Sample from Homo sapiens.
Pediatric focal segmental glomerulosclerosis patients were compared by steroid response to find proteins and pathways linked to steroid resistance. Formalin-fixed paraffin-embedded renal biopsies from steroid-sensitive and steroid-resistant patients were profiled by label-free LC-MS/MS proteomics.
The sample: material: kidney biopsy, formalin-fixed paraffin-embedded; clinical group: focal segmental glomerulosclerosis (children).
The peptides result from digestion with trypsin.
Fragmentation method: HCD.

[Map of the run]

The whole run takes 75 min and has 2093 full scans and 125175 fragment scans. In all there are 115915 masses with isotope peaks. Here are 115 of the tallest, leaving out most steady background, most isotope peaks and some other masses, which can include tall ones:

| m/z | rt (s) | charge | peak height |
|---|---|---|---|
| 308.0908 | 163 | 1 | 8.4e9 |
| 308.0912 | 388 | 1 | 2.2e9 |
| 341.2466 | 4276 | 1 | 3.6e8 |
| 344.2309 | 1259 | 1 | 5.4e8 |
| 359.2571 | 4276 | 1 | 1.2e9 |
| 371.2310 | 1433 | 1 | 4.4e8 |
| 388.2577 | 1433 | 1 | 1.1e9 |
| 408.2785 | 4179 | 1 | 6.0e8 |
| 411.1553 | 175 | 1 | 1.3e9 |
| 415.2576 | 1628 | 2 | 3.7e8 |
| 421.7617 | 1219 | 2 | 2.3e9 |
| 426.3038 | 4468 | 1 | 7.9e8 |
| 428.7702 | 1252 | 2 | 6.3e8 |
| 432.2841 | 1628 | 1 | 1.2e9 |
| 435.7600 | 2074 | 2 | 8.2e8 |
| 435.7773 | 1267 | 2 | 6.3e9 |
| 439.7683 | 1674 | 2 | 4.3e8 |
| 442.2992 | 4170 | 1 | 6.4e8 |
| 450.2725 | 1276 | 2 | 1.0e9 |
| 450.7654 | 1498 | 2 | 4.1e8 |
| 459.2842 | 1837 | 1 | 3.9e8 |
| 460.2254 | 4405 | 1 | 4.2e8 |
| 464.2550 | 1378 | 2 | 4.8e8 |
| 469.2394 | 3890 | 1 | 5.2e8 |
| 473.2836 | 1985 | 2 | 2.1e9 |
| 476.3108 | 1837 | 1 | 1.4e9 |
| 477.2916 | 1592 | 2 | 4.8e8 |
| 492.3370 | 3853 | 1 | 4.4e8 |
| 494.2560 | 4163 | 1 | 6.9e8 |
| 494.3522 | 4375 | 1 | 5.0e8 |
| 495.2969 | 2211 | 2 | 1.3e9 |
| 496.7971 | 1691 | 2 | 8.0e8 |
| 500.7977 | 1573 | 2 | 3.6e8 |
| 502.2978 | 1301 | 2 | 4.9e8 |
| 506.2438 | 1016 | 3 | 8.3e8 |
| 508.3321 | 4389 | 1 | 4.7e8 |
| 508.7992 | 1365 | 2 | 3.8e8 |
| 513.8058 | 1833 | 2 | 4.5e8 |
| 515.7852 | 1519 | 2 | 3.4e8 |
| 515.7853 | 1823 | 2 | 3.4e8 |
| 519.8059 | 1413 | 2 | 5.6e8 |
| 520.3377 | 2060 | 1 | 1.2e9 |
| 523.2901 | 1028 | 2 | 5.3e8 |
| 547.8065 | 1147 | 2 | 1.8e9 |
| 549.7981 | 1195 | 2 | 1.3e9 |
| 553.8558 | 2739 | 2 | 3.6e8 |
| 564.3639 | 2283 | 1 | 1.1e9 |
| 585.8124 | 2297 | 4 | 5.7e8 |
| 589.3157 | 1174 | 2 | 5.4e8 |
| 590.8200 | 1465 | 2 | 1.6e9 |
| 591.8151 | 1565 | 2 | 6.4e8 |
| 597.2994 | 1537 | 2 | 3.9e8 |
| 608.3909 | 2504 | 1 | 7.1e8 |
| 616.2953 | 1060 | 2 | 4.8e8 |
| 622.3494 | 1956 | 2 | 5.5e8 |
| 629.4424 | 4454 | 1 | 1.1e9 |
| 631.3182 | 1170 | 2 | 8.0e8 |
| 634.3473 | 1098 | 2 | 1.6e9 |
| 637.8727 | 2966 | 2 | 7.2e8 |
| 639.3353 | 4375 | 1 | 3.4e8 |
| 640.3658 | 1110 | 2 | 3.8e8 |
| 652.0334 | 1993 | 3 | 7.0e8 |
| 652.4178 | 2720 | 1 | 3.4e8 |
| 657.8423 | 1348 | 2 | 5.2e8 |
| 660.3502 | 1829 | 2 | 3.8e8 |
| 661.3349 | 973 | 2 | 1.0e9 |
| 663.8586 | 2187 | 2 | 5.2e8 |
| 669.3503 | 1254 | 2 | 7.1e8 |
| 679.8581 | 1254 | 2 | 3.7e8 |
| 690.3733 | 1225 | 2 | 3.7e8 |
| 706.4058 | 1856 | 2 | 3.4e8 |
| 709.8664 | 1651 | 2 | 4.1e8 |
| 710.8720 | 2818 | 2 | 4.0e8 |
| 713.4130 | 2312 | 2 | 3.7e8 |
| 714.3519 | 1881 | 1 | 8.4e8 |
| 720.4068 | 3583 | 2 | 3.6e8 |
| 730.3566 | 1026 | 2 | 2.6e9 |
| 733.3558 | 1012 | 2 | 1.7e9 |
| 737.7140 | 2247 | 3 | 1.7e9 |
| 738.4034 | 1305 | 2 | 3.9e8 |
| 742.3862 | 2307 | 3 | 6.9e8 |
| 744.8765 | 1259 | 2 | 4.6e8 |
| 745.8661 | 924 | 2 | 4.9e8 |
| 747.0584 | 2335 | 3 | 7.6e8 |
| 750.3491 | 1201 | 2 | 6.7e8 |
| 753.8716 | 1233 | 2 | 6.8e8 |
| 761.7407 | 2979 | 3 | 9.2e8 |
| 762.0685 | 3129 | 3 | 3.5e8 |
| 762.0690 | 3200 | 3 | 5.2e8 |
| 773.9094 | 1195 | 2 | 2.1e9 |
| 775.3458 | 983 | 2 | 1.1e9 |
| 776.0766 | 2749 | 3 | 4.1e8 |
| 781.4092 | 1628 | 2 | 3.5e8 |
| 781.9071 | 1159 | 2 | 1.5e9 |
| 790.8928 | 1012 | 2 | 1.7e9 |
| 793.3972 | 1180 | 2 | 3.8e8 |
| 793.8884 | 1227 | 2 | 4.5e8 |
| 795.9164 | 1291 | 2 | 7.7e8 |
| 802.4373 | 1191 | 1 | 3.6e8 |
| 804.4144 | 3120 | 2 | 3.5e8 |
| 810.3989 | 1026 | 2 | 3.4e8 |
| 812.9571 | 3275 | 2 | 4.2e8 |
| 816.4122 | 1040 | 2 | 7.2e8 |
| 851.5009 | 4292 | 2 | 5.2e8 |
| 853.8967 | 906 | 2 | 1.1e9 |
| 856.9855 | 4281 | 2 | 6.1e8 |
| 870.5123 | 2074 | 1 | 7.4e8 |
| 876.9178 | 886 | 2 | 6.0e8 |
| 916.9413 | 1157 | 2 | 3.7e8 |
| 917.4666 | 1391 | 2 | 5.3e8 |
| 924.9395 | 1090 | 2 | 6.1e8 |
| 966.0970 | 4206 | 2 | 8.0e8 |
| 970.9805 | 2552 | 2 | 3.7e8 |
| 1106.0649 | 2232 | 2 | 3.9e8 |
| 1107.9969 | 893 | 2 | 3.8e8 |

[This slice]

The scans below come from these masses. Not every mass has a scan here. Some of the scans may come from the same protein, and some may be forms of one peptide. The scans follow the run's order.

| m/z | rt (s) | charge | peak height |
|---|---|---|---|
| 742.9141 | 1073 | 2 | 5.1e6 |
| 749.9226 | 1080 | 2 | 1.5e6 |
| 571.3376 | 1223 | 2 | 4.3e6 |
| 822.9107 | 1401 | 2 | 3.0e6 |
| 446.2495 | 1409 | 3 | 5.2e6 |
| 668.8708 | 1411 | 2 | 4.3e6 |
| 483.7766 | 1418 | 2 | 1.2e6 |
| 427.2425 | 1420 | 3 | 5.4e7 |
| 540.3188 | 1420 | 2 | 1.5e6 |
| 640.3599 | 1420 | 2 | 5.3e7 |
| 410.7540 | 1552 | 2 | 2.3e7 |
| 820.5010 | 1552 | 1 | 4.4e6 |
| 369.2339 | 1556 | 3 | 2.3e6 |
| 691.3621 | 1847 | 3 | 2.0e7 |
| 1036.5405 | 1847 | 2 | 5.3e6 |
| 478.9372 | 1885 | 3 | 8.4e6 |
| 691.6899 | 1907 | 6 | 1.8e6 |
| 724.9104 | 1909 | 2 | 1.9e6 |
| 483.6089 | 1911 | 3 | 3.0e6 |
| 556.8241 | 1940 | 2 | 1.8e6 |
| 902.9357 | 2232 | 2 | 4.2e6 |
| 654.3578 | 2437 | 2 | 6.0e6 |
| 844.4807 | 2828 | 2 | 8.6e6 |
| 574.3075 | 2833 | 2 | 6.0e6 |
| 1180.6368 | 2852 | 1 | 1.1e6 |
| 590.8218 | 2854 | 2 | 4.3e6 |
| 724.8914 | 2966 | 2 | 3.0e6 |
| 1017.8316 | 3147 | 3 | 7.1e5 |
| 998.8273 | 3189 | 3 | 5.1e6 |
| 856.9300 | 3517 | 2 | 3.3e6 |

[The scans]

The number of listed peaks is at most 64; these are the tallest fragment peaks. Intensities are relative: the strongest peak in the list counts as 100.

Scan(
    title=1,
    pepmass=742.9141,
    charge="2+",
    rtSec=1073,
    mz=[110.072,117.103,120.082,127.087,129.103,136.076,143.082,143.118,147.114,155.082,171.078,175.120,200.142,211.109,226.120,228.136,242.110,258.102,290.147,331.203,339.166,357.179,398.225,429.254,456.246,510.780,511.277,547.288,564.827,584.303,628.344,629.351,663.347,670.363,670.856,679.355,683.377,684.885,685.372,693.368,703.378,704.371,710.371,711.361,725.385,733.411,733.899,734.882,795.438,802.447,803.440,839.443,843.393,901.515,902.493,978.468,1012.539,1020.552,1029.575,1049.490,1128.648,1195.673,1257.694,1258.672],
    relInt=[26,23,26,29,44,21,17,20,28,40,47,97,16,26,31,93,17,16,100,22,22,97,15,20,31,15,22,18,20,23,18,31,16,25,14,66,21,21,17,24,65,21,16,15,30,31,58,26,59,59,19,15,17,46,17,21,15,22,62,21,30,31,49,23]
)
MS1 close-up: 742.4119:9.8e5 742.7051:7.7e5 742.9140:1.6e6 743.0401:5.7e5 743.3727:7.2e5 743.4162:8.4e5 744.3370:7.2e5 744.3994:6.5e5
Explained peaks: y1 +R (175.120), y2 +D (290.147), y4 +K(+14.02)D (547.288), y6 +GV (703.378), y7 +V (802.447), y8 +V (901.515), y9 +Q (1029.575), y10 +V (1128.648), y10 2+ (564.827), y11 +E (1257.694), y11 2+ (629.351), y12 2+ +Q (693.368), b2 +VQ (228.136), b3 +E (357.179), b4 +V (456.246), b5 +Q (584.303), b6 +V (683.377), b11 (1195.673), y5-H2O (628.344), y6-H2O (685.372), y9-NH3 (1012.539), b2-NH3 (211.109), b3-H2O (339.166), a2 (200.142), precursor-H2O 2+ (733.899)
Top hit: VQEVQVVGVK(+14.02)DDR (70%); else VQEVQVVGVKD(+14.02)DR (20%)
Protein: Medium-chain acyl-CoA ligase ACSF2, mitochondrial (ACSF2, Q96CM8)

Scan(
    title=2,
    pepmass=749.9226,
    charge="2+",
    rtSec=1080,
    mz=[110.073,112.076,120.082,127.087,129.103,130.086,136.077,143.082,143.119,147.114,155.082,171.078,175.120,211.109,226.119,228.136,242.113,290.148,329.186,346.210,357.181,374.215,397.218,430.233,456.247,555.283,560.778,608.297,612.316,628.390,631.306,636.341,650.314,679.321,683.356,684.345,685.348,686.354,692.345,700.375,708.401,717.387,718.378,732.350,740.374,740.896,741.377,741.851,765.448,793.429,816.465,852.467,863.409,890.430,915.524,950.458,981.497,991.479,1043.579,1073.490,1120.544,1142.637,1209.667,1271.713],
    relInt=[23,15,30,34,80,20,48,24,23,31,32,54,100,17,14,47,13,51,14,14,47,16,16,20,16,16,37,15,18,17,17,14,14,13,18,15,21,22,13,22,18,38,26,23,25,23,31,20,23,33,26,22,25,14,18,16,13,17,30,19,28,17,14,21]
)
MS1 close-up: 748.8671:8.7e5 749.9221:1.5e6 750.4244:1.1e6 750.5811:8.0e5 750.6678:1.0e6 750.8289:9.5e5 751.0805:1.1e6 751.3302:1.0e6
Explained peaks: y1 +R (175.120), y2 +D (290.148), y6 (717.387), y7 +V (816.465), y8 +V (915.524), y9 +Q (1043.579), y10 +V (1142.637), y11 +E (1271.713), y11 2+ (636.341), y12 2+ +Q (700.375), b2 +VQ (228.136), b3 +E (357.181), b4 +V (456.247), b11 (1209.667), b2-NH3 (211.109), a3 (329.186), precursor-H2O 2+ (740.896)
Top hit: VQEVQVVGVK(+28.03)DDR (85%); else none of these (15%)
Protein: Medium-chain acyl-CoA ligase ACSF2, mitochondrial (ACSF2, Q96CM8)

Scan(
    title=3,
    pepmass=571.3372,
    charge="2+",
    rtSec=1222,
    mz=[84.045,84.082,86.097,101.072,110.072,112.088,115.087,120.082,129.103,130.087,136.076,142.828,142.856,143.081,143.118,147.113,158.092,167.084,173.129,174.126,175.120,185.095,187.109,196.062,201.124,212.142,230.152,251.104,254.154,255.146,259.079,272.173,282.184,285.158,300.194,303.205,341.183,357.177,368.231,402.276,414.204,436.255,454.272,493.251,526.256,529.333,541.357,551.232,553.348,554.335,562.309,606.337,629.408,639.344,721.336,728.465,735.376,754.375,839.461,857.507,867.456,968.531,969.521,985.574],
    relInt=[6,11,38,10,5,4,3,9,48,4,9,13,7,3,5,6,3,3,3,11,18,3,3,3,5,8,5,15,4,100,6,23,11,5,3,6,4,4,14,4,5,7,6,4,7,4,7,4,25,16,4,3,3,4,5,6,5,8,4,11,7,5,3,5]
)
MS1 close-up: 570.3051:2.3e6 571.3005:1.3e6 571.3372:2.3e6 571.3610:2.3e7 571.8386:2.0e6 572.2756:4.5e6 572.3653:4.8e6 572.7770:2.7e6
Explained peaks: y1 +K (147.113), y3 +GV (303.205), y4 +V (402.276), y6 +QV (629.408), y7 +V (728.465), y8 +E (857.507), y9 +Q (985.574), b2 +(+57.02)-VQ (285.158), b3 +E (414.204), b7 (839.461), y1-NH3 (130.087), y9-NH3 (968.531), a1 (129.103), immonium E-H2O (84.045), immonium K-NH3 (84.082), immonium Q (101.072)
Top hit: (+57.02)-VQEVQVVGVK (75%); else none of these (25%)
Protein: Medium-chain acyl-CoA ligase ACSF2, mitochondrial (ACSF2, Q96CM8), if the peptide is right

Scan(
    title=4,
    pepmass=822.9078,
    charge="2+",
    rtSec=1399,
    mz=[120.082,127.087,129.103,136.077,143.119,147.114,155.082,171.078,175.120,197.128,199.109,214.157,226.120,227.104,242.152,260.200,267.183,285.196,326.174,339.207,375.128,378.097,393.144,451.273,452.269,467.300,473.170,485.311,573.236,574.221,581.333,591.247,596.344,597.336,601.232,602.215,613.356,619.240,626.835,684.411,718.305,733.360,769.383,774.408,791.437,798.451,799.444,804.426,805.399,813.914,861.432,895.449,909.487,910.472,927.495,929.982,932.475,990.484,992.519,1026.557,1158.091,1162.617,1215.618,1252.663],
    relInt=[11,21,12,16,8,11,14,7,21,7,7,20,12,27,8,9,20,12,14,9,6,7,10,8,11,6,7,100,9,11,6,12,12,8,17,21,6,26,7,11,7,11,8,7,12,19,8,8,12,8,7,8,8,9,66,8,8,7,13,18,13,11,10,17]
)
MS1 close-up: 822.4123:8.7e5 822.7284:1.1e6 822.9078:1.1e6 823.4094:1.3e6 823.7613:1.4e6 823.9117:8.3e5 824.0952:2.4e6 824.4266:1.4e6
Explained peaks: y1 +K (147.114), y2 +L (260.200), y5 +PGA (485.311), y7 +AQ (684.411), y8 +N (798.451), y9 +E (927.495), y10 +V (1026.557), y12 +PE (1252.663), y12 2+ (626.835), b2 +QI (242.152), b3 +C(+47.98) (393.144), b5 +PE (619.240), b6 +V (718.305), y1-H2O (129.103), y6-NH3 (596.344), y9-H2O (909.487), y9-NH3 (910.472), b3-H2O (375.128), b4-NH3 (473.170), b5-H2O (601.232), b5-NH3 (602.215), a2 (214.157), a5 (591.247), precursor-H2O 2+ (813.914), internal PG-CO (127.087), internal PG (155.082), internal PE-CO (199.109), internal QP (226.120), internal PE (227.104), internal PEV (326.174), internal PGAL (339.207), internal C(+47.98)PE (378.097)
Top hit: QIC(+47.98)PEVENAQPGALK (90%)
Protein: Medium-chain acyl-CoA ligase ACSF2, mitochondrial (ACSF2, Q96CM8)

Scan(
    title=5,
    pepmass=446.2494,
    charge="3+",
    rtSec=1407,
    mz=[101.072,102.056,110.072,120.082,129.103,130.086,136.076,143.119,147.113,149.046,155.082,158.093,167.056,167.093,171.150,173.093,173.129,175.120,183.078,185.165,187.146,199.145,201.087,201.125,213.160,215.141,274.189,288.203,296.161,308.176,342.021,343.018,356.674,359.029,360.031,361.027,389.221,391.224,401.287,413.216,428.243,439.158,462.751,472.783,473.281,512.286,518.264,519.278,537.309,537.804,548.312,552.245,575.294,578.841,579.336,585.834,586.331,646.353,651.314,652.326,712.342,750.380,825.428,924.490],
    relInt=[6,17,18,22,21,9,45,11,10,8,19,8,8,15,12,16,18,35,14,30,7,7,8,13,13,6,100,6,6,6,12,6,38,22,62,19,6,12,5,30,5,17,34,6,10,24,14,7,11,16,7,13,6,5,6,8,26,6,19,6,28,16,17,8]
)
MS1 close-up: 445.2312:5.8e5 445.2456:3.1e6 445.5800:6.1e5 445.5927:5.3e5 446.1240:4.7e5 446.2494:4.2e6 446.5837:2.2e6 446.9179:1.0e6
Explained peaks: y1 +R (175.120), y2 +V (274.189), y3 +D (389.221), y4 +E (518.264), y5 +H(+57.02) (712.342), y5 2+ (356.674), y6 +L (825.428), y6 2+ (413.216), y7 +V (924.490), y7 2+ (462.751), y8 2+ +V (512.286), b2 +EA (201.087), y1-NH3 (158.093), b2-H2O (183.078), b3-H2O (296.161), a1 (102.056), a2 (173.093), internal VV-CO (171.150), internal LV-CO (185.165), internal VV (199.145), internal LV (213.160), internal LH(+57.02) (308.176), internal H(+57.02)ED (439.158), internal LH(+57.02)ED (552.245), immonium H (110.072)
Top hit: EALVVLH(+57.02)EDVR (90%)
Protein: Medium-chain acyl-CoA ligase ACSF2, mitochondrial (ACSF2, Q96CM8)

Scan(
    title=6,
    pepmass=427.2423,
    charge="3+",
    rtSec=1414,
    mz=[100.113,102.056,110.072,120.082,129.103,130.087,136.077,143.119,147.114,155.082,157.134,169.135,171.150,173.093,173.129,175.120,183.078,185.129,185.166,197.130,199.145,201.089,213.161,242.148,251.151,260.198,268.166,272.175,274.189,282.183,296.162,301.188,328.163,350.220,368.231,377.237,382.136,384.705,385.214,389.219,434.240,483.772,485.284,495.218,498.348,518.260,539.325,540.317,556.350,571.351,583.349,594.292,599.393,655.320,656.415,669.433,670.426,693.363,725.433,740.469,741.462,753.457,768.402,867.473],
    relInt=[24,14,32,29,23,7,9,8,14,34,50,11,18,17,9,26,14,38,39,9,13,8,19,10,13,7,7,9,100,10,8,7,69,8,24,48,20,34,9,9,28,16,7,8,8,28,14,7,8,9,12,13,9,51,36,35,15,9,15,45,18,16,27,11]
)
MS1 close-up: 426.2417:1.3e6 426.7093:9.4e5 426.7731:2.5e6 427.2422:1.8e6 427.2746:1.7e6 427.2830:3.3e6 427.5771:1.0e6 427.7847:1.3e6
Against scan 5, this peptide measures about 57.02 Da lighter. The peaks in common include scan 5's b2, y1, y2, y3 and y4. Shifted by that mass, divided by the ion's charge: that scan's y5 to 655.320, y5 2+ to 328.163, y6 to 768.402, y6 2+ to 384.705, y7 to 867.473.
Explained peaks: y1 +R (175.120), y2 +V (274.189), y3 +D (389.219), y4 +E (518.260), y5 +H (655.320), y5 2+ (328.163), y6 +L (768.402), y6 2+ (384.705), y7 +V (867.473), y7 2+ (434.240), y8 2+ +V (483.772), y9 2+ +L (540.317), b2 +EA (201.089), b2-H2O (183.078), b3-H2O (296.162), a1 (102.056), a2 (173.093), internal VLH (350.220), internal HED (382.136), immonium H (110.072)
Top hit: EALVVLHEDVR (99%)
Protein: Medium-chain acyl-CoA ligase ACSF2, mitochondrial (ACSF2, Q96CM8)

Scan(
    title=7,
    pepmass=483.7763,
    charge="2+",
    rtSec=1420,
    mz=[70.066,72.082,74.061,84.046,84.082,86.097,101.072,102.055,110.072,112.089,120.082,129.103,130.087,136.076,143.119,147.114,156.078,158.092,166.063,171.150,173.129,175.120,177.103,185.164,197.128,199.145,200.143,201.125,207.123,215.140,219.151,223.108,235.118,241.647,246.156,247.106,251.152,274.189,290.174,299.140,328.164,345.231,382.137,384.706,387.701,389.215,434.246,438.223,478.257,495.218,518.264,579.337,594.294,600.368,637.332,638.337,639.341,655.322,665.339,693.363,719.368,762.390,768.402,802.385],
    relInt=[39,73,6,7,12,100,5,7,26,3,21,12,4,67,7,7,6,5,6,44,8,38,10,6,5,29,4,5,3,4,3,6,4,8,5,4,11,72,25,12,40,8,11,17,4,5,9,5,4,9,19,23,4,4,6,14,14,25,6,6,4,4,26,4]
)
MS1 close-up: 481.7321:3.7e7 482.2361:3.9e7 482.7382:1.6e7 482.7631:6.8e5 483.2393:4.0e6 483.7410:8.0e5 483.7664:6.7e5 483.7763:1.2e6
Relative to scan 6, the neutral mass is about 313.17 Da lighter. The two peak together, so the shorter may have broken off the longer in the ion source. Recurring here: that scan's y2, y3, y4, y5, y5 2+, y6, y6 2+ and y7 2+.
Explained peaks: y1 +R (175.120), y2 +V (274.189), y3 +D (389.215), y4 +E (518.264), y5 +H (655.322), y5 2+ (328.164), y6 +L (768.402), y6 2+ (384.706), y7 2+ +V (434.246), b2 +VV (199.145), b6 (693.363), y1-NH3 (158.092), a2 (171.150), internal LH (251.152), internal HED (382.137), immonium V (72.082), immonium E-H2O (84.046), immonium L/I (86.097), immonium E (102.055), immonium H (110.072), immonium R-NH3 (112.089)
Top hit: VVLHEDVR (99%)
Protein: Medium-chain acyl-CoA ligase ACSF2, mitochondrial (ACSF2, Q96CM8)

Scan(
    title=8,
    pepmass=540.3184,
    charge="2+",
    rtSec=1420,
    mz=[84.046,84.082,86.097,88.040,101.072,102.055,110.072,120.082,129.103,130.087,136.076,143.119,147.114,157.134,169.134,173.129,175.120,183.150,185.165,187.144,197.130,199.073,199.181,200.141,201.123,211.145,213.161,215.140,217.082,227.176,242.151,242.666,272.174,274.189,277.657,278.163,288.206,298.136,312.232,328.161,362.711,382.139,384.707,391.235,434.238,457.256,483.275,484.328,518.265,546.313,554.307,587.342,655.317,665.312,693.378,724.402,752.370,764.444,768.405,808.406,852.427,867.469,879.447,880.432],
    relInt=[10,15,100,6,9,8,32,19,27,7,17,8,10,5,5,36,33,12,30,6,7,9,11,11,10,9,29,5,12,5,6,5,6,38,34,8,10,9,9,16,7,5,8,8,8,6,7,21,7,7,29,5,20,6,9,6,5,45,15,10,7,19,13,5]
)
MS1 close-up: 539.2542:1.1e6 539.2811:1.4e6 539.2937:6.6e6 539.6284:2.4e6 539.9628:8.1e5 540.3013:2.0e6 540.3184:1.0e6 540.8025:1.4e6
Against scan 7, this peptide measures about 113.08 Da heavier. The two peak together, so the shorter may have broken off the longer in the ion source. Recurring here: scan 7's y1, y2, y4, y5, y5 2+, y6, y6 2+ and y7 2+. Shifted by that mass: scan 7's b2 to 312.232 (b3 here).
Explained peaks: y1 +R (175.120), y2 +V (274.189), y4 +ED (518.265), y5 +H (655.317), y5 2+ (328.161), y6 +L (768.405), y6 2+ (384.707), y7 +V (867.469), y7 2+ (434.238), b2 +LV (213.161), b3 +V (312.232), a2 (185.165), internal HED (382.139), immonium E-H2O (84.046), immonium L/I (86.097), immonium D (88.040), immonium E (102.055), immonium H (110.072)
Top hit: LVVLHEDVR (99%)
Protein: Medium-chain acyl-CoA ligase ACSF2, mitochondrial (ACSF2, Q96CM8)

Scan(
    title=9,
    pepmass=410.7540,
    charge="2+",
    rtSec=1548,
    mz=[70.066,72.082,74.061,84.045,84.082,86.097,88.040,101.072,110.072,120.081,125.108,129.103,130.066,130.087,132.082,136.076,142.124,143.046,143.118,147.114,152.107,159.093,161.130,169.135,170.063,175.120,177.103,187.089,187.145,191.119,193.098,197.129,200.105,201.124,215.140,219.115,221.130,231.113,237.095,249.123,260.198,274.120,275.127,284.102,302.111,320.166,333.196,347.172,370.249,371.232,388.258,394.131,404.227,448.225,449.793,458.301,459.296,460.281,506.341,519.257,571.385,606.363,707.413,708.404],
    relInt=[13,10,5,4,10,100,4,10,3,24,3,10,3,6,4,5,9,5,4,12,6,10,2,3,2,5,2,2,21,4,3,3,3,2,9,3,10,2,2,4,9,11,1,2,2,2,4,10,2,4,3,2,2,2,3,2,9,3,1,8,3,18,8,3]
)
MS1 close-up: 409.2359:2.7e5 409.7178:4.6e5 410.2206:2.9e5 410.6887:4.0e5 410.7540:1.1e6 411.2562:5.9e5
Explained peaks: y1 +K (147.114), y2 +L (260.198), y3 +Q (388.258), y4 +A (459.296), y5 +F (606.363), y6 +T (707.413), b2 +LT (215.140), y1-H2O (129.103), y1-NH3 (130.087), y3-H2O (370.249), y3-NH3 (371.232), b2-H2O (197.129), a2 (187.145), internal FA-CO (191.119), internal AQ (200.105), internal FA (219.115), internal TF-CO (221.130), internal TF-H2O (231.113), internal TF (249.123), internal FAQ (347.172), internal TFAQ (448.225), immonium T (74.061), immonium Q-NH3 (84.045), immonium K-NH3 (84.082), immonium L/I (86.097), immonium Q (101.072), immonium F (120.081)
Top hit: LTFAQLK (99%)
Protein: Medium-chain acyl-CoA ligase ACSF2, mitochondrial (ACSF2, Q96CM8)

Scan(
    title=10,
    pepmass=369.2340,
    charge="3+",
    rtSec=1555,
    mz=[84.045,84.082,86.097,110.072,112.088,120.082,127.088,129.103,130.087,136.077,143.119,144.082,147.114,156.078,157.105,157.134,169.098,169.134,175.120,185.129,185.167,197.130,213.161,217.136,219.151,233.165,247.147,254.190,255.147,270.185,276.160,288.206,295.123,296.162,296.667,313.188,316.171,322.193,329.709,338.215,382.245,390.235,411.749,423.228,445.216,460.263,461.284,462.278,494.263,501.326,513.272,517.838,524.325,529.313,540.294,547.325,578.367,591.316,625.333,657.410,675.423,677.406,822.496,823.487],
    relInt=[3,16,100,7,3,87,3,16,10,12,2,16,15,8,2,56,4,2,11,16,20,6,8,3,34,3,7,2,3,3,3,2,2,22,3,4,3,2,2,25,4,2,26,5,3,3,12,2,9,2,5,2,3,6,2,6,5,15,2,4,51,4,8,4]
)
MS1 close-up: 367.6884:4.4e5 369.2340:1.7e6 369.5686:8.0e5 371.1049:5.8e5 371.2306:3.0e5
Explained peaks: y1 +K (147.114), y4 +K(+28.03)QF (578.367), y5 +P (675.423), y5 2+ (338.215), y6 +F (822.496), y6 2+ (411.749), y7 2+ +V (461.284), b2 +AL (185.129), y1-H2O (129.103), y1-NH3 (130.087), a2 (157.134), internal LV-CO (185.167), internal LV (213.161), internal VF-CO (219.151), internal VF (247.147), internal PK(+28.03) (254.190), internal PK(+28.03)Q (382.245), internal FPK(+28.03)Q (529.313), immonium Q-NH3 (84.045), immonium K-NH3 (84.082), immonium L/I (86.097), immonium F (120.082)
Top hit: ALVFPK(+28.03)QFK (85%); else none of these (15%)
Protein: Medium-chain acyl-CoA ligase ACSF2, mitochondrial (ACSF2, Q96CM8)

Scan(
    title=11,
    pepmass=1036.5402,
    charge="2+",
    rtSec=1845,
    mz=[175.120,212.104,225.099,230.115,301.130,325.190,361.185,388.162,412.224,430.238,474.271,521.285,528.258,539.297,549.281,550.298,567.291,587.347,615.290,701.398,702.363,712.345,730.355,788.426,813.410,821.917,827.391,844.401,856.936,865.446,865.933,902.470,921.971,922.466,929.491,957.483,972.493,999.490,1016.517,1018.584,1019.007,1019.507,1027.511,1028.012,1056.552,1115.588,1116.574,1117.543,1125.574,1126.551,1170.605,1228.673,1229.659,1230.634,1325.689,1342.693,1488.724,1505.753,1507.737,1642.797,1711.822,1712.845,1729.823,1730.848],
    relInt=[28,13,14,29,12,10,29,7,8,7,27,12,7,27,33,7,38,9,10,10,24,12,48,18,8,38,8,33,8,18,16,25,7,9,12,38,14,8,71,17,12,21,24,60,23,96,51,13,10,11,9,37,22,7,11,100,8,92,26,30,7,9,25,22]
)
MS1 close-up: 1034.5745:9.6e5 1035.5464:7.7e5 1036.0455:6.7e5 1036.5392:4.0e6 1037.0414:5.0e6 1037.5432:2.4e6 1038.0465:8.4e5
Explained peaks: y1 +R (175.120), y3 +GE (361.185), y4 +L (474.271), y5 +I (587.347), y6 +N (701.398), y7 +S (788.426), y8 +N (902.470), y9 +N (1016.517), y10 +V (1115.588), y11 +I (1228.673), y12 +N (1342.693), y13 +Y (1505.753), y14 2+ +H (821.917), y15 2+ +S (865.446), y16 2+ +L (921.971), y17 2+ +T (972.493), b3 +GAT (230.115), b5 +LS (430.238), b6 +H (567.291), b7 +Y (730.355), b8 +N (844.401), b9 +I (957.483), b10 +V (1056.552), b11 +N (1170.605), y9-NH3 (999.490), y12-NH3 (1325.689), y13-NH3 (1488.724), y14-NH3 2+ (813.410), y15-NH3 (1712.845), y15-NH3 2+ (856.936), b3-H2O (212.104), b4-H2O (325.190), b5-H2O (412.224), b6-H2O (549.281), b7-H2O (712.345), a6 (539.297), a7 (702.363), a9 (929.491), precursor-H2O 2+ (1027.511), precursor-NH3 2+ (1028.012), internal SH (225.099), internal HY (301.130), internal SHY (388.162), internal HYNI (528.258), y16 2+ iso1 (922.466)
Top hit: GATLSHYNIVNNSNILGER (99%)
Protein: Medium-chain acyl-CoA ligase ACSF2, mitochondrial (ACSF2, Q96CM8)

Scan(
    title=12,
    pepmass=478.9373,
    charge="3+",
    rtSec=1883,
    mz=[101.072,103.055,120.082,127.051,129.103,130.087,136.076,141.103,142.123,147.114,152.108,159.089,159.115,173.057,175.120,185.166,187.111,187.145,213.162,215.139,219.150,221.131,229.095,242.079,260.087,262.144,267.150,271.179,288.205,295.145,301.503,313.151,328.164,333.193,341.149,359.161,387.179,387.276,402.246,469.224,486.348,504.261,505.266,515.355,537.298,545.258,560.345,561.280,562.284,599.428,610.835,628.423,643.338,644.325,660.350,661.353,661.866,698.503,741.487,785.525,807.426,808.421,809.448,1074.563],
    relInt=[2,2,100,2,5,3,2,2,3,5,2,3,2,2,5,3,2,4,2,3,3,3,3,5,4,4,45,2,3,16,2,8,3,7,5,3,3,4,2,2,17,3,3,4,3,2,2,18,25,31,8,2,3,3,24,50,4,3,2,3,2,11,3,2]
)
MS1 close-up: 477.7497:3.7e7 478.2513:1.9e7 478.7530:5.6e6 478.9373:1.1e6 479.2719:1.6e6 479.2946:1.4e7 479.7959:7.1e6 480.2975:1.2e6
Explained peaks: y1 +K (147.114), y2 +D (262.144), y4 +E(+14.02)V (504.261), y9 2+ (537.298), y10 2+ +F (610.835), y11 2+ +T (661.353), b2 +LT (215.139), b9 (1074.563), y1-H2O (129.103), y1-NH3 (130.087), a2 (187.145), immonium Q (101.072), immonium F (120.082)
Top hit: LTFAQLKEE(+14.02)VDK (45%); else LTFAQLK(+14.02)EEVDK (25%); else LTFAQLKE(+14.02)EVDK (10%); else LTFAQLKEEVD(+14.02)K (5%)
Protein: Medium-chain acyl-CoA ligase ACSF2, mitochondrial (ACSF2, Q96CM8)

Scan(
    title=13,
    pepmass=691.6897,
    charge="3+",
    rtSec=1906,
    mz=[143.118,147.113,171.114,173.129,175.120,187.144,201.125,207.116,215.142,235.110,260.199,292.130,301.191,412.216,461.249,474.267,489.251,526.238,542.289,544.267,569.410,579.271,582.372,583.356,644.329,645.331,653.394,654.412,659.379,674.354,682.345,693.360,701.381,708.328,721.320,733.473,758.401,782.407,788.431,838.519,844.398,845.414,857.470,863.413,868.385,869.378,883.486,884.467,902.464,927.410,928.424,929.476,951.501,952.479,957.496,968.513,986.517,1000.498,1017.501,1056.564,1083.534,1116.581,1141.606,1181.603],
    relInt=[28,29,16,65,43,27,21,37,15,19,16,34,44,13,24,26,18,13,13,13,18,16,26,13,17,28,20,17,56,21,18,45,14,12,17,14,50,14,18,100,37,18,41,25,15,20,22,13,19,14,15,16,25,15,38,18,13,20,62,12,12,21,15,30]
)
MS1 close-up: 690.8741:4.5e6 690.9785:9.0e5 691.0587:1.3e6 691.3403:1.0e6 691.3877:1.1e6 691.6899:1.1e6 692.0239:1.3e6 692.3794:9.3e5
Against scan 11, the neutral mass is about 0.98 Da heavier. Shared peaks include that scan's b8, b9, b10, y1, y4, y7 and y8. Moved by the same mass: scan 11's y9 to 1017.501, y10 to 1116.581.
Explained peaks: y1 +R (175.120), y4 +LGE (474.267), y6 +NI (701.381), y7 +S (788.431), y8 +N (902.464), y9 +N(+0.98) (1017.501), y10 +V (1116.581), b8 (844.398), b9 +I (957.496), b10 +V (1056.564), y8-H2O (884.467), b5-H2O (412.216)
Top hit: GATLSHYNIVN(+0.98)NSNILGER (80%); else GATLSHYNIVNN(+0.98)SNILGER (10%)
Protein: Medium-chain acyl-CoA ligase ACSF2, mitochondrial (ACSF2, Q96CM8)

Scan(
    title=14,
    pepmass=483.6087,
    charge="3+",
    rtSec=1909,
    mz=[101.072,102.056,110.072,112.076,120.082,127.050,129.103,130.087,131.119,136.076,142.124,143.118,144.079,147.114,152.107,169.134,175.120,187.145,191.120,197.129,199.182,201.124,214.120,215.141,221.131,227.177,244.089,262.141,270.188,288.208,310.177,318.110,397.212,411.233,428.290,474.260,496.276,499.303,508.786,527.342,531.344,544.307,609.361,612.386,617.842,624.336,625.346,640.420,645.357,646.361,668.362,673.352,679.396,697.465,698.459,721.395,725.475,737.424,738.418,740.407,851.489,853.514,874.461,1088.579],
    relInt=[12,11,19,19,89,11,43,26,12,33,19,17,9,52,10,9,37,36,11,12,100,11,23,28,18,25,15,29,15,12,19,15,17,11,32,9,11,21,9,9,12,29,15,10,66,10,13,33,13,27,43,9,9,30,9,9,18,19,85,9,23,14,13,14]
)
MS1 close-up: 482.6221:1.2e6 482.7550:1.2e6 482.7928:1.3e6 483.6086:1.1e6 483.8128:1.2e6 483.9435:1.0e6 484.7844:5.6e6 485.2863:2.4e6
Explained peaks: y1 +K (147.114), y2 +D (262.141), y8 2+ (508.786), y9 2+ +A (544.307), y10 2+ +F (617.842), y11 2+ +T (668.362), b2 +LT (215.141), y1-H2O (129.103), y1-NH3 (130.087), b2-H2O (197.129), a2 (187.145), immonium Q (101.072), immonium E (102.056), immonium F (120.082)
Top hit: LTFAQLK(+28.03)EEVDK (80%); else none of these (20%)
Protein: Medium-chain acyl-CoA ligase ACSF2, mitochondrial (ACSF2, Q96CM8), if the peptide is right

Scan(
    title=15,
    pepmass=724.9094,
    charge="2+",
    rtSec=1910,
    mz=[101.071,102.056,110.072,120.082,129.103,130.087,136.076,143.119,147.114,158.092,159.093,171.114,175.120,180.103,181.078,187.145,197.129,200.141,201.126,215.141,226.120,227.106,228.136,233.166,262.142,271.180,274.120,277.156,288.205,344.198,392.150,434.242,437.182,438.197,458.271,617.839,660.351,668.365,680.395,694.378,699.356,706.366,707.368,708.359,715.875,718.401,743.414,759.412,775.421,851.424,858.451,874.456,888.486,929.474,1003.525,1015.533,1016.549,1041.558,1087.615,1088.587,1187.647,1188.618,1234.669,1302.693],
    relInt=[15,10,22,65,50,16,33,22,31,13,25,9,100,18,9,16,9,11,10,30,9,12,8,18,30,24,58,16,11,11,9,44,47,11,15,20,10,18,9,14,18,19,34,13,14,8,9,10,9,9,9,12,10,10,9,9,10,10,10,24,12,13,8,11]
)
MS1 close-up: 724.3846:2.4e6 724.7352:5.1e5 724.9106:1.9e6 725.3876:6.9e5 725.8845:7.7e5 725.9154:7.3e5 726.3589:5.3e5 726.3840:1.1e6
Relative to scan 9, the neutral mass is about 628.31 Da heavier. Recurring here: scan 9's b2 and y1. Shifted by that mass: that scan's y3 to 1016.549 (y8 here), y4 to 1087.615 (y9 here), y5 to 1234.669 (y10 here).
Explained peaks: y1 +K (147.114), y2 +D (262.142), y6 (775.421), y7 +L (888.486), y8 +Q (1016.549), y9 +A (1087.615), y10 +F (1234.669), y10 2+ (617.839), y11 2+ +T (668.365), b2 +LT (215.141), b9 (1088.587), b10 +V (1187.647), b11 +D (1302.693), y1-H2O (129.103), y1-NH3 (130.087), b2-H2O (197.129), b3-H2O (344.198), a2 (187.145), immonium Q (101.071), immonium E (102.056), immonium F (120.082)
Top hit: LTFAQLK(+28.03)EEVDK (85%); else none of these (15%)
Protein: Medium-chain acyl-CoA ligase ACSF2, mitochondrial (ACSF2, Q96CM8)

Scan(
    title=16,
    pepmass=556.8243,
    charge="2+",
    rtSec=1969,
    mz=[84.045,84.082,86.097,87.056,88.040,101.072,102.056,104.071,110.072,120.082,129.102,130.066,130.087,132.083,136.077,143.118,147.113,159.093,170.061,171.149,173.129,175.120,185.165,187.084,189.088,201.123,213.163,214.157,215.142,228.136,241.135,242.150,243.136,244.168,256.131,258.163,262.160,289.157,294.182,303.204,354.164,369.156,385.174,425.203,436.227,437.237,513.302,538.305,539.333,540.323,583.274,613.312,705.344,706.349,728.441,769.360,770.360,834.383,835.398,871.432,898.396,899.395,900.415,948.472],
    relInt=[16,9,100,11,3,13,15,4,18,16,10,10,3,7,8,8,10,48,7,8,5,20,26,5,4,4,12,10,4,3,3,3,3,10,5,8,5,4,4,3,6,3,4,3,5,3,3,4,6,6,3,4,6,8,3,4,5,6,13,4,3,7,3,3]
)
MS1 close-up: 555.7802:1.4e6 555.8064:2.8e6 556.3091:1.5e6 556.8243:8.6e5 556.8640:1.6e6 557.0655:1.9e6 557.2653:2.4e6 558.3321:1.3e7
Explained peaks: none
Top hit: no peptide assigned

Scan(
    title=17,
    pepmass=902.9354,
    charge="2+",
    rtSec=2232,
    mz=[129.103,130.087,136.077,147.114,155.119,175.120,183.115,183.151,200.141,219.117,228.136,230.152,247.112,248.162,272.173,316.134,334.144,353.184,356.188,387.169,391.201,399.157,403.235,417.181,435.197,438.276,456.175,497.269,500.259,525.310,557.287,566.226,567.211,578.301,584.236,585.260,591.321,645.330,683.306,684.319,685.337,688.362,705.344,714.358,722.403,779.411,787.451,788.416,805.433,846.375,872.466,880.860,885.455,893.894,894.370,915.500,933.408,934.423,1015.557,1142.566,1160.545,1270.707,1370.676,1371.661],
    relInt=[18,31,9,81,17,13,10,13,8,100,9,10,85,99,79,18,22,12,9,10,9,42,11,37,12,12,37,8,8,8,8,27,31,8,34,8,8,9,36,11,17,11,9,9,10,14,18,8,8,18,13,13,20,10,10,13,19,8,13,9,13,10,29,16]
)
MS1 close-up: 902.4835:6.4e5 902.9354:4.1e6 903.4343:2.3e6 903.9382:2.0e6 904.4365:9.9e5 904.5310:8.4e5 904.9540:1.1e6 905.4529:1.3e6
Explained peaks: y1 +K (147.114), y2 +T (248.162), y3 +C(+47.98) (399.157), y4 +G (456.175), y5 +Q (584.236), y6 +V (683.306), y7 +Y (846.375), y8 +S (933.408), y11 +GGL (1160.545), y13 +PI (1370.676), b2 +M(+15.99)V (247.112), b3 +S (334.144), b4 +T (435.197), b6 +PI (645.330), b9 +GGL (872.466), y1-H2O (129.103), y1-NH3 (130.087), y2-H2O (230.152), y5-H2O (566.226), y5-NH3 (567.211), b2-CH4SO (183.115), b3-H2O (316.134), b4-H2O (417.181), a2 (219.117), internal VQ-CO (200.141), internal VQ (228.136), internal YVQ (391.201), internal PIGGL (438.276), immonium Y (136.077)
Top hit: M(+15.99)VSTPIGGLSYVQGC(+47.98)TK (90%)
Protein: Medium-chain acyl-CoA ligase ACSF2, mitochondrial (ACSF2, Q96CM8)

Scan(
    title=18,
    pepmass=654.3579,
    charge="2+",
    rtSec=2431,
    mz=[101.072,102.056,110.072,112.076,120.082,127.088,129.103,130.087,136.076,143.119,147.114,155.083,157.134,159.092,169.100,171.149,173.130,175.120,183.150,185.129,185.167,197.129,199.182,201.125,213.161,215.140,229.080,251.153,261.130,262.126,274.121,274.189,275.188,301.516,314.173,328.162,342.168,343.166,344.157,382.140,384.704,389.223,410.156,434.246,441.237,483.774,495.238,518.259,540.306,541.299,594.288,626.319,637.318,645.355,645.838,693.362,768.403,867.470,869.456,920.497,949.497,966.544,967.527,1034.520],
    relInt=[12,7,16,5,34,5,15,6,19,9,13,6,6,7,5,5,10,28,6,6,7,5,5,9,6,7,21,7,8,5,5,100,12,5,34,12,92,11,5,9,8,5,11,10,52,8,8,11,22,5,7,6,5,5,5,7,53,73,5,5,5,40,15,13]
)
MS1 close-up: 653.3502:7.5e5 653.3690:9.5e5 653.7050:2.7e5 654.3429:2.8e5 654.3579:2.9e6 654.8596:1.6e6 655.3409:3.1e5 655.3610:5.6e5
Compared with scan 6, the neutral mass is about 28.00 Da heavier. Recurring here: that scan's y2, y4, y5 2+, y6, y6 2+, y7, y7 2+ and y8 2+. Shifted by that mass: scan 6's b2 to 229.080.
Explained peaks: y1 +R (175.120), y2 +V (274.189), y4 +ED (518.259), y5 2+ +H (328.162), y6 +L (768.403), y6 2+ (384.704), y7 +V (867.470), y7 2+ (434.246), y8 +V (966.544), y8 2+ (483.774), b2 +(+27.99)-EA (229.080), b3 +L (342.168), b4 +V (441.237), b5 +V (540.306), b9 (1034.520), a3 (314.173), precursor-H2O 2+ (645.355), precursor-NH3 2+ (645.838), internal AL-CO (157.134), internal AL (185.129), internal LV-CO (185.167), internal LV (213.161), internal LH (251.153), internal HED (382.140), immonium E (102.056), immonium H (110.072)
Top hit: (+27.99)-EALVVLHEDVR (90%)
Protein: Medium-chain acyl-CoA ligase ACSF2, mitochondrial (ACSF2, Q96CM8)

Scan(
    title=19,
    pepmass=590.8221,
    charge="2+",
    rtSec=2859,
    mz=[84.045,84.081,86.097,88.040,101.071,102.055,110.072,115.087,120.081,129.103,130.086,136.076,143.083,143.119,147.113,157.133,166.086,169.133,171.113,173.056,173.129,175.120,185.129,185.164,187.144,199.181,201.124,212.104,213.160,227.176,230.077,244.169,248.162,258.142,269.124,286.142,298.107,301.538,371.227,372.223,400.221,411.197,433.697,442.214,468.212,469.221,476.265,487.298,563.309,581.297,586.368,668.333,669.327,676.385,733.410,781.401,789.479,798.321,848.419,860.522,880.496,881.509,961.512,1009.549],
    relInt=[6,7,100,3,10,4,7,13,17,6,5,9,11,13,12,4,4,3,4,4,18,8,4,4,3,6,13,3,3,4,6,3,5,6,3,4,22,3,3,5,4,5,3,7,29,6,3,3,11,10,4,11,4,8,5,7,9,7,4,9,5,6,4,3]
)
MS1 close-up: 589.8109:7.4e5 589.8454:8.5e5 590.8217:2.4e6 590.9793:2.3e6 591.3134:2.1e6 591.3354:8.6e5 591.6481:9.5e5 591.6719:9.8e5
Explained peaks: y1 +K (147.113), y2 +C(+47.98) (298.107), y3 +L (411.197), y4 +G (468.212), y5 +I (581.297), y6 +S (668.333), y9 2+ +GLL (476.265), b2 +AA (143.083), b5 +SGL (400.221), y1-H2O (129.103), y1-NH3 (130.086), b3-H2O (212.104), b4-H2O (269.124), a2 (115.087), a5 (372.223), internal GL-CO (143.119), internal GL (171.113), internal LS-CO (173.129), internal LL-CO (199.181), internal LS (201.124), internal LL (227.176), internal SGLL (371.227), immonium K-NH3 (84.081), immonium L/I (86.097)
Top hit: AASGLLSIGLC(+47.98)K (90%)
Protein: Medium-chain acyl-CoA ligase ACSF2, mitochondrial (ACSF2, Q96CM8)

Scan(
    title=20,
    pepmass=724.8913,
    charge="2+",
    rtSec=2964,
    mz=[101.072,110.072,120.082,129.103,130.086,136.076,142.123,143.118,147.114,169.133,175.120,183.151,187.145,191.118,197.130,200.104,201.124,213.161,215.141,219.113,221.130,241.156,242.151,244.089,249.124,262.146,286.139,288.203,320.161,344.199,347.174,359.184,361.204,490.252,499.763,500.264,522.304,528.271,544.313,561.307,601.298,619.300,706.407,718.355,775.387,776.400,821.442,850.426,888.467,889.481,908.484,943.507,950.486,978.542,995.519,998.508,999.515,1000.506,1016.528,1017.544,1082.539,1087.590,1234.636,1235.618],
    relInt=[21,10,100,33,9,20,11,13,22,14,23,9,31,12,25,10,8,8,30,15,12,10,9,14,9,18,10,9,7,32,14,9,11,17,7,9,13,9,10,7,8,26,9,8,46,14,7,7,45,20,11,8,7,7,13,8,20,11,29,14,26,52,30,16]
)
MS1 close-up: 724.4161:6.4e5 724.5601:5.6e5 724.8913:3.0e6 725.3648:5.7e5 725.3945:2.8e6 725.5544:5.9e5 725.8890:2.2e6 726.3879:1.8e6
Same precursor as scan 15, but 18 min later. A modification may sit on another residue here, which would move the fragments between the two sites. Shared peaks include scan 15's b2, y1, y7 and y8.
Explained peaks: y1 +K (147.114), y3 +VD (361.204), y4 +E (490.252), y5 +E (619.300), y6 +K(+27.99) (775.387), y7 +L (888.467), y8 +Q (1016.528), y10 +FA (1234.636), b2 +LT (215.141), b5 +FAQ (561.307), y1-H2O (129.103), y1-NH3 (130.086), y8-H2O (998.508), y8-NH3 (999.515), y8-H2O 2+ (499.763), b2-H2O (197.130), b3-H2O (344.199), a2 (187.145), internal FA-CO (191.118), internal AQ (200.104), internal FA (219.113), internal TF-CO (221.130), internal QL (242.151), internal TF (249.124), internal K(+27.99)E (286.139), internal TFA (320.161), internal FAQ (347.174), internal LK(+27.99)EE (528.271), immonium Q (101.072), immonium F (120.082), y8-H2O 2+ iso1 (500.264)
Top hit: LTFAQLK(+27.99)EEVDK (90%)
Protein: Medium-chain acyl-CoA ligase ACSF2, mitochondrial (ACSF2, Q96CM8)

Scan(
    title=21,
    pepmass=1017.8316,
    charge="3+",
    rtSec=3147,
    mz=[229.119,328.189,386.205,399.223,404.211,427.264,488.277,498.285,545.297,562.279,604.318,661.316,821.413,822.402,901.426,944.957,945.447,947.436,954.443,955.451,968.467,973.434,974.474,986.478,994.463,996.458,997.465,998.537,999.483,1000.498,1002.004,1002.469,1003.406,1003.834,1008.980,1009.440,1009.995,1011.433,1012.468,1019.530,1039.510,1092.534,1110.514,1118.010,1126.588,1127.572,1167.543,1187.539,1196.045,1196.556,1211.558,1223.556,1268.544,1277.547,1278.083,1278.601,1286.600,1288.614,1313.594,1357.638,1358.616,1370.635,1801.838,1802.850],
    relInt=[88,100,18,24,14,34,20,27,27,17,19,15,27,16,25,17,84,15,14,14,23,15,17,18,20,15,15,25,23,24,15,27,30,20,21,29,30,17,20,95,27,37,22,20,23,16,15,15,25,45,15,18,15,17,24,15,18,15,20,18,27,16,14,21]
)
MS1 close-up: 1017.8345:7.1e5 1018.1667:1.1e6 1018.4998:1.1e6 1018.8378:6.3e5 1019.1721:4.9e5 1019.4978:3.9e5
Explained peaks: y3 +EQK (404.211), y5 +TV (604.318), y8 +PED (945.447), y9 +F (1092.534), y10 +H(+57.02) (1286.600), y11 +A (1357.638), y15 2+ (901.426), y16 2+ +S (944.957), y20 2+ (1167.543), y21 2+ +G (1196.045), b2 +DL (229.119), b3 +V (328.189), b5 +VA (498.285), y3-H2O (386.205), y21-NH3 2+ (1187.539), y21 2+ iso1 (1196.556)
Top hit: DLVVAYGTTENSPVTFAH(+57.02)FPEDTVEQK (90%)
Protein: Medium-chain acyl-CoA ligase ACSF2, mitochondrial (ACSF2, Q96CM8)

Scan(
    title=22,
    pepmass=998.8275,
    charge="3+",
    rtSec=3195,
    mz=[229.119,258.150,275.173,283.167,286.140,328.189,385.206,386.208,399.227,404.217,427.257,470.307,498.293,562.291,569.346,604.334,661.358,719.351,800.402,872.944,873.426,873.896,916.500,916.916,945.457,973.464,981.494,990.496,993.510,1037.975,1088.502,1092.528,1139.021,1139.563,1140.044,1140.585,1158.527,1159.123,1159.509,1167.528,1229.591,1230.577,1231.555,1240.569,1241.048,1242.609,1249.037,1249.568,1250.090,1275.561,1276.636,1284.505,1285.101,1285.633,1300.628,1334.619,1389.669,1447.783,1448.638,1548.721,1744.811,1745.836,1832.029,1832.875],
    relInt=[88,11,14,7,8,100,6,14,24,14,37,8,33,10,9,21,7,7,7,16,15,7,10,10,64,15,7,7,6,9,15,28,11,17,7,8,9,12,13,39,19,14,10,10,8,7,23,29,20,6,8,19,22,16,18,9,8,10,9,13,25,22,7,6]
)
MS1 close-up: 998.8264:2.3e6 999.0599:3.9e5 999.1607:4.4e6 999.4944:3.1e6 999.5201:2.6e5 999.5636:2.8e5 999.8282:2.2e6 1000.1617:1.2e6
Relative to scan 21, this peptide measures about 57.01 Da lighter. Recurring here: that scan's b2, b3, b5, y3, y8 and y9. Moved by the same mass, divided by the ion's charge: that scan's y10 to 1229.591, y11 to 1300.628, y20 2+ to 1139.021, y21 2+ to 1167.528.
Explained peaks: y2 +QK (275.173), y3 +E (404.217), y5 +TV (604.334), y6 +D (719.351), y8 +PE (945.457), y9 +F (1092.528), y10 +H (1229.591), y11 +A (1300.628), y13 +TF (1548.721), y15 2+ +PV (872.944), y17 2+ +NS (973.464), y18 2+ +E (1037.975), y19 2+ +T (1088.502), y20 2+ +T (1139.021), y21 2+ +G (1167.528), b2 +DL (229.119), b3 +V (328.189), b4 +V (427.257), b5 +A (498.293), b6 +Y (661.358), y2-NH3 (258.150), y3-H2O (386.208), y21-H2O 2+ (1158.527), y22-NH3 2+ (1240.569), internal SPVT (385.206)
Top hit: DLVVAYGTTENSPVTFAHFPEDTVEQK (99%)
Protein: Medium-chain acyl-CoA ligase ACSF2, mitochondrial (ACSF2, Q96CM8)

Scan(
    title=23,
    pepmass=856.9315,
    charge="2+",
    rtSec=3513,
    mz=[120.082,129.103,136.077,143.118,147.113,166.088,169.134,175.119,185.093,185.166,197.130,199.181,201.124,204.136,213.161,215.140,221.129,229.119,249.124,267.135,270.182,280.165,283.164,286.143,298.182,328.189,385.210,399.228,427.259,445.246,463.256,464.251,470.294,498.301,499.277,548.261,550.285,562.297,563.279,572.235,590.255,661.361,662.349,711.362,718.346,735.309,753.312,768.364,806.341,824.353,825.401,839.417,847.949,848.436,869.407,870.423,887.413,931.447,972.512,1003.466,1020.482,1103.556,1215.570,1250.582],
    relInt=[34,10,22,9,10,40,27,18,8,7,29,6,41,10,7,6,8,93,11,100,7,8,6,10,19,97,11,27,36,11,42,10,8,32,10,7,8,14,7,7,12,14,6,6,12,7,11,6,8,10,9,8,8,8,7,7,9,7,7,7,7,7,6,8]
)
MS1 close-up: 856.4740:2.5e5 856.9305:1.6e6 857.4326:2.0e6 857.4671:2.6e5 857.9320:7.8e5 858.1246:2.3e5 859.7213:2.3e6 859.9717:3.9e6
Against scan 22, this peptide measures about 1281.61 Da lighter. Shared peaks include scan 22's b2, b3, b4, b5 and b6.
Explained peaks: y1 +F (166.088), y2 +T (267.135), y4 +PV (463.256), y5 +S (550.285), y11 (1215.570), b2 +DL (229.119), b3 +V (328.189), b4 +V (427.259), b5 +A (498.301), b6 +Y (661.361), b12 (1250.582), y2-H2O (249.124), y4-H2O (445.246), a2 (201.124), internal PV-CO (169.134), internal SP (185.093), internal LV-CO (185.166), internal PV (197.130), internal LV (213.161), internal VVA (270.182), internal SPVT (385.210), immonium F (120.082), immonium Y (136.077)
Top hit: DLVVAYGTTENSPVTF (99%)
Protein: Medium-chain acyl-CoA ligase ACSF2, mitochondrial (ACSF2, Q96CM8)

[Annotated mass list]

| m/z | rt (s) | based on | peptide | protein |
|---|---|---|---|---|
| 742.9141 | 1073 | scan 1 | VQEVQVVGVK(+14.02)DDR (site uncertain) | ACSF2 |
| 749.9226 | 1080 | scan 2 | VQEVQVVGVK(+28.03)DDR | ACSF2 |
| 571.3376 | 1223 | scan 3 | (+57.02)-VQEVQVVGVK (uncertain) | ACSF2, if the peptide is right |
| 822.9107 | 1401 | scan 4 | QIC(+47.98)PEVENAQPGALK | ACSF2 |
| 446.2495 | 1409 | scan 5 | EALVVLH(+57.02)EDVR | ACSF2 |
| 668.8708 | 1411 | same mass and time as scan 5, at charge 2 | EALVVLH(+57.02)EDVR | ACSF2 |
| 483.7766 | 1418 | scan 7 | VVLHEDVR | ACSF2 |
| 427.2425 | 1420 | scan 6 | EALVVLHEDVR | ACSF2 |
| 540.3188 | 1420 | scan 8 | LVVLHEDVR | ACSF2 |
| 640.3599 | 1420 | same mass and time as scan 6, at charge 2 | EALVVLHEDVR | ACSF2 |
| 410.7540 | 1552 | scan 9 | LTFAQLK | ACSF2 |
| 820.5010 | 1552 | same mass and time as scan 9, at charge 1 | LTFAQLK | ACSF2 |
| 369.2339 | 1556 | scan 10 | ALVFPK(+28.03)QFK | ACSF2 |
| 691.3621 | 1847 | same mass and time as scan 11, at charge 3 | GATLSHYNIVNNSNILGER | ACSF2 |
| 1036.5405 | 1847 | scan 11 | GATLSHYNIVNNSNILGER | ACSF2 |
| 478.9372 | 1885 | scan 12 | LTFAQLKEE(+14.02)VDK (site uncertain) | ACSF2 |
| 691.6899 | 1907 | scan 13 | GATLSHYNIVN(+0.98)NSNILGER (site uncertain) | ACSF2 |
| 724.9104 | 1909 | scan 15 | LTFAQLK(+28.03)EEVDK | ACSF2 |
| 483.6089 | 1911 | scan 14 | LTFAQLK(+28.03)EEVDK (uncertain) | ACSF2, if the peptide is right |
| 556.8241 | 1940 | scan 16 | unassigned | - |
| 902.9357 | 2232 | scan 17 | M(+15.99)VSTPIGGLSYVQGC(+47.98)TK | ACSF2 |
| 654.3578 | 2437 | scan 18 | (+27.99)-EALVVLHEDVR | ACSF2 |
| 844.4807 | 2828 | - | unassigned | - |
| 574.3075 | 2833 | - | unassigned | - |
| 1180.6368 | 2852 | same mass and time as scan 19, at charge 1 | AASGLLSIGLC(+47.98)K | ACSF2 |
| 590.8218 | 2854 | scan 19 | AASGLLSIGLC(+47.98)K | ACSF2 |
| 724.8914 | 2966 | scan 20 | LTFAQLK(+27.99)EEVDK | ACSF2 |
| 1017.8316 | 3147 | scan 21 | DLVVAYGTTENSPVTFAH(+57.02)FPEDTVEQK | ACSF2 |
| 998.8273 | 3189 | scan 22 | DLVVAYGTTENSPVTFAHFPEDTVEQK | ACSF2 |
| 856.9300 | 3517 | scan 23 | DLVVAYGTTENSPVTF | ACSF2 |

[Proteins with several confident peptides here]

- Scans 1, 2, 4, 5, 6, 7, 8, 9, 10, 11, 12, 13, 15, 17, 18, 19, 20, 21, 22 and 23: 13 peptides of Medium-chain acyl-CoA ligase ACSF2, mitochondrial (ACSF2, Q96CM8). These scans cover residues 50-66, 89-123, 174-182, 192-206, 272-290, 403-429 and 535-547 of its 615 residues. Scans 3 and 14 may belong here too.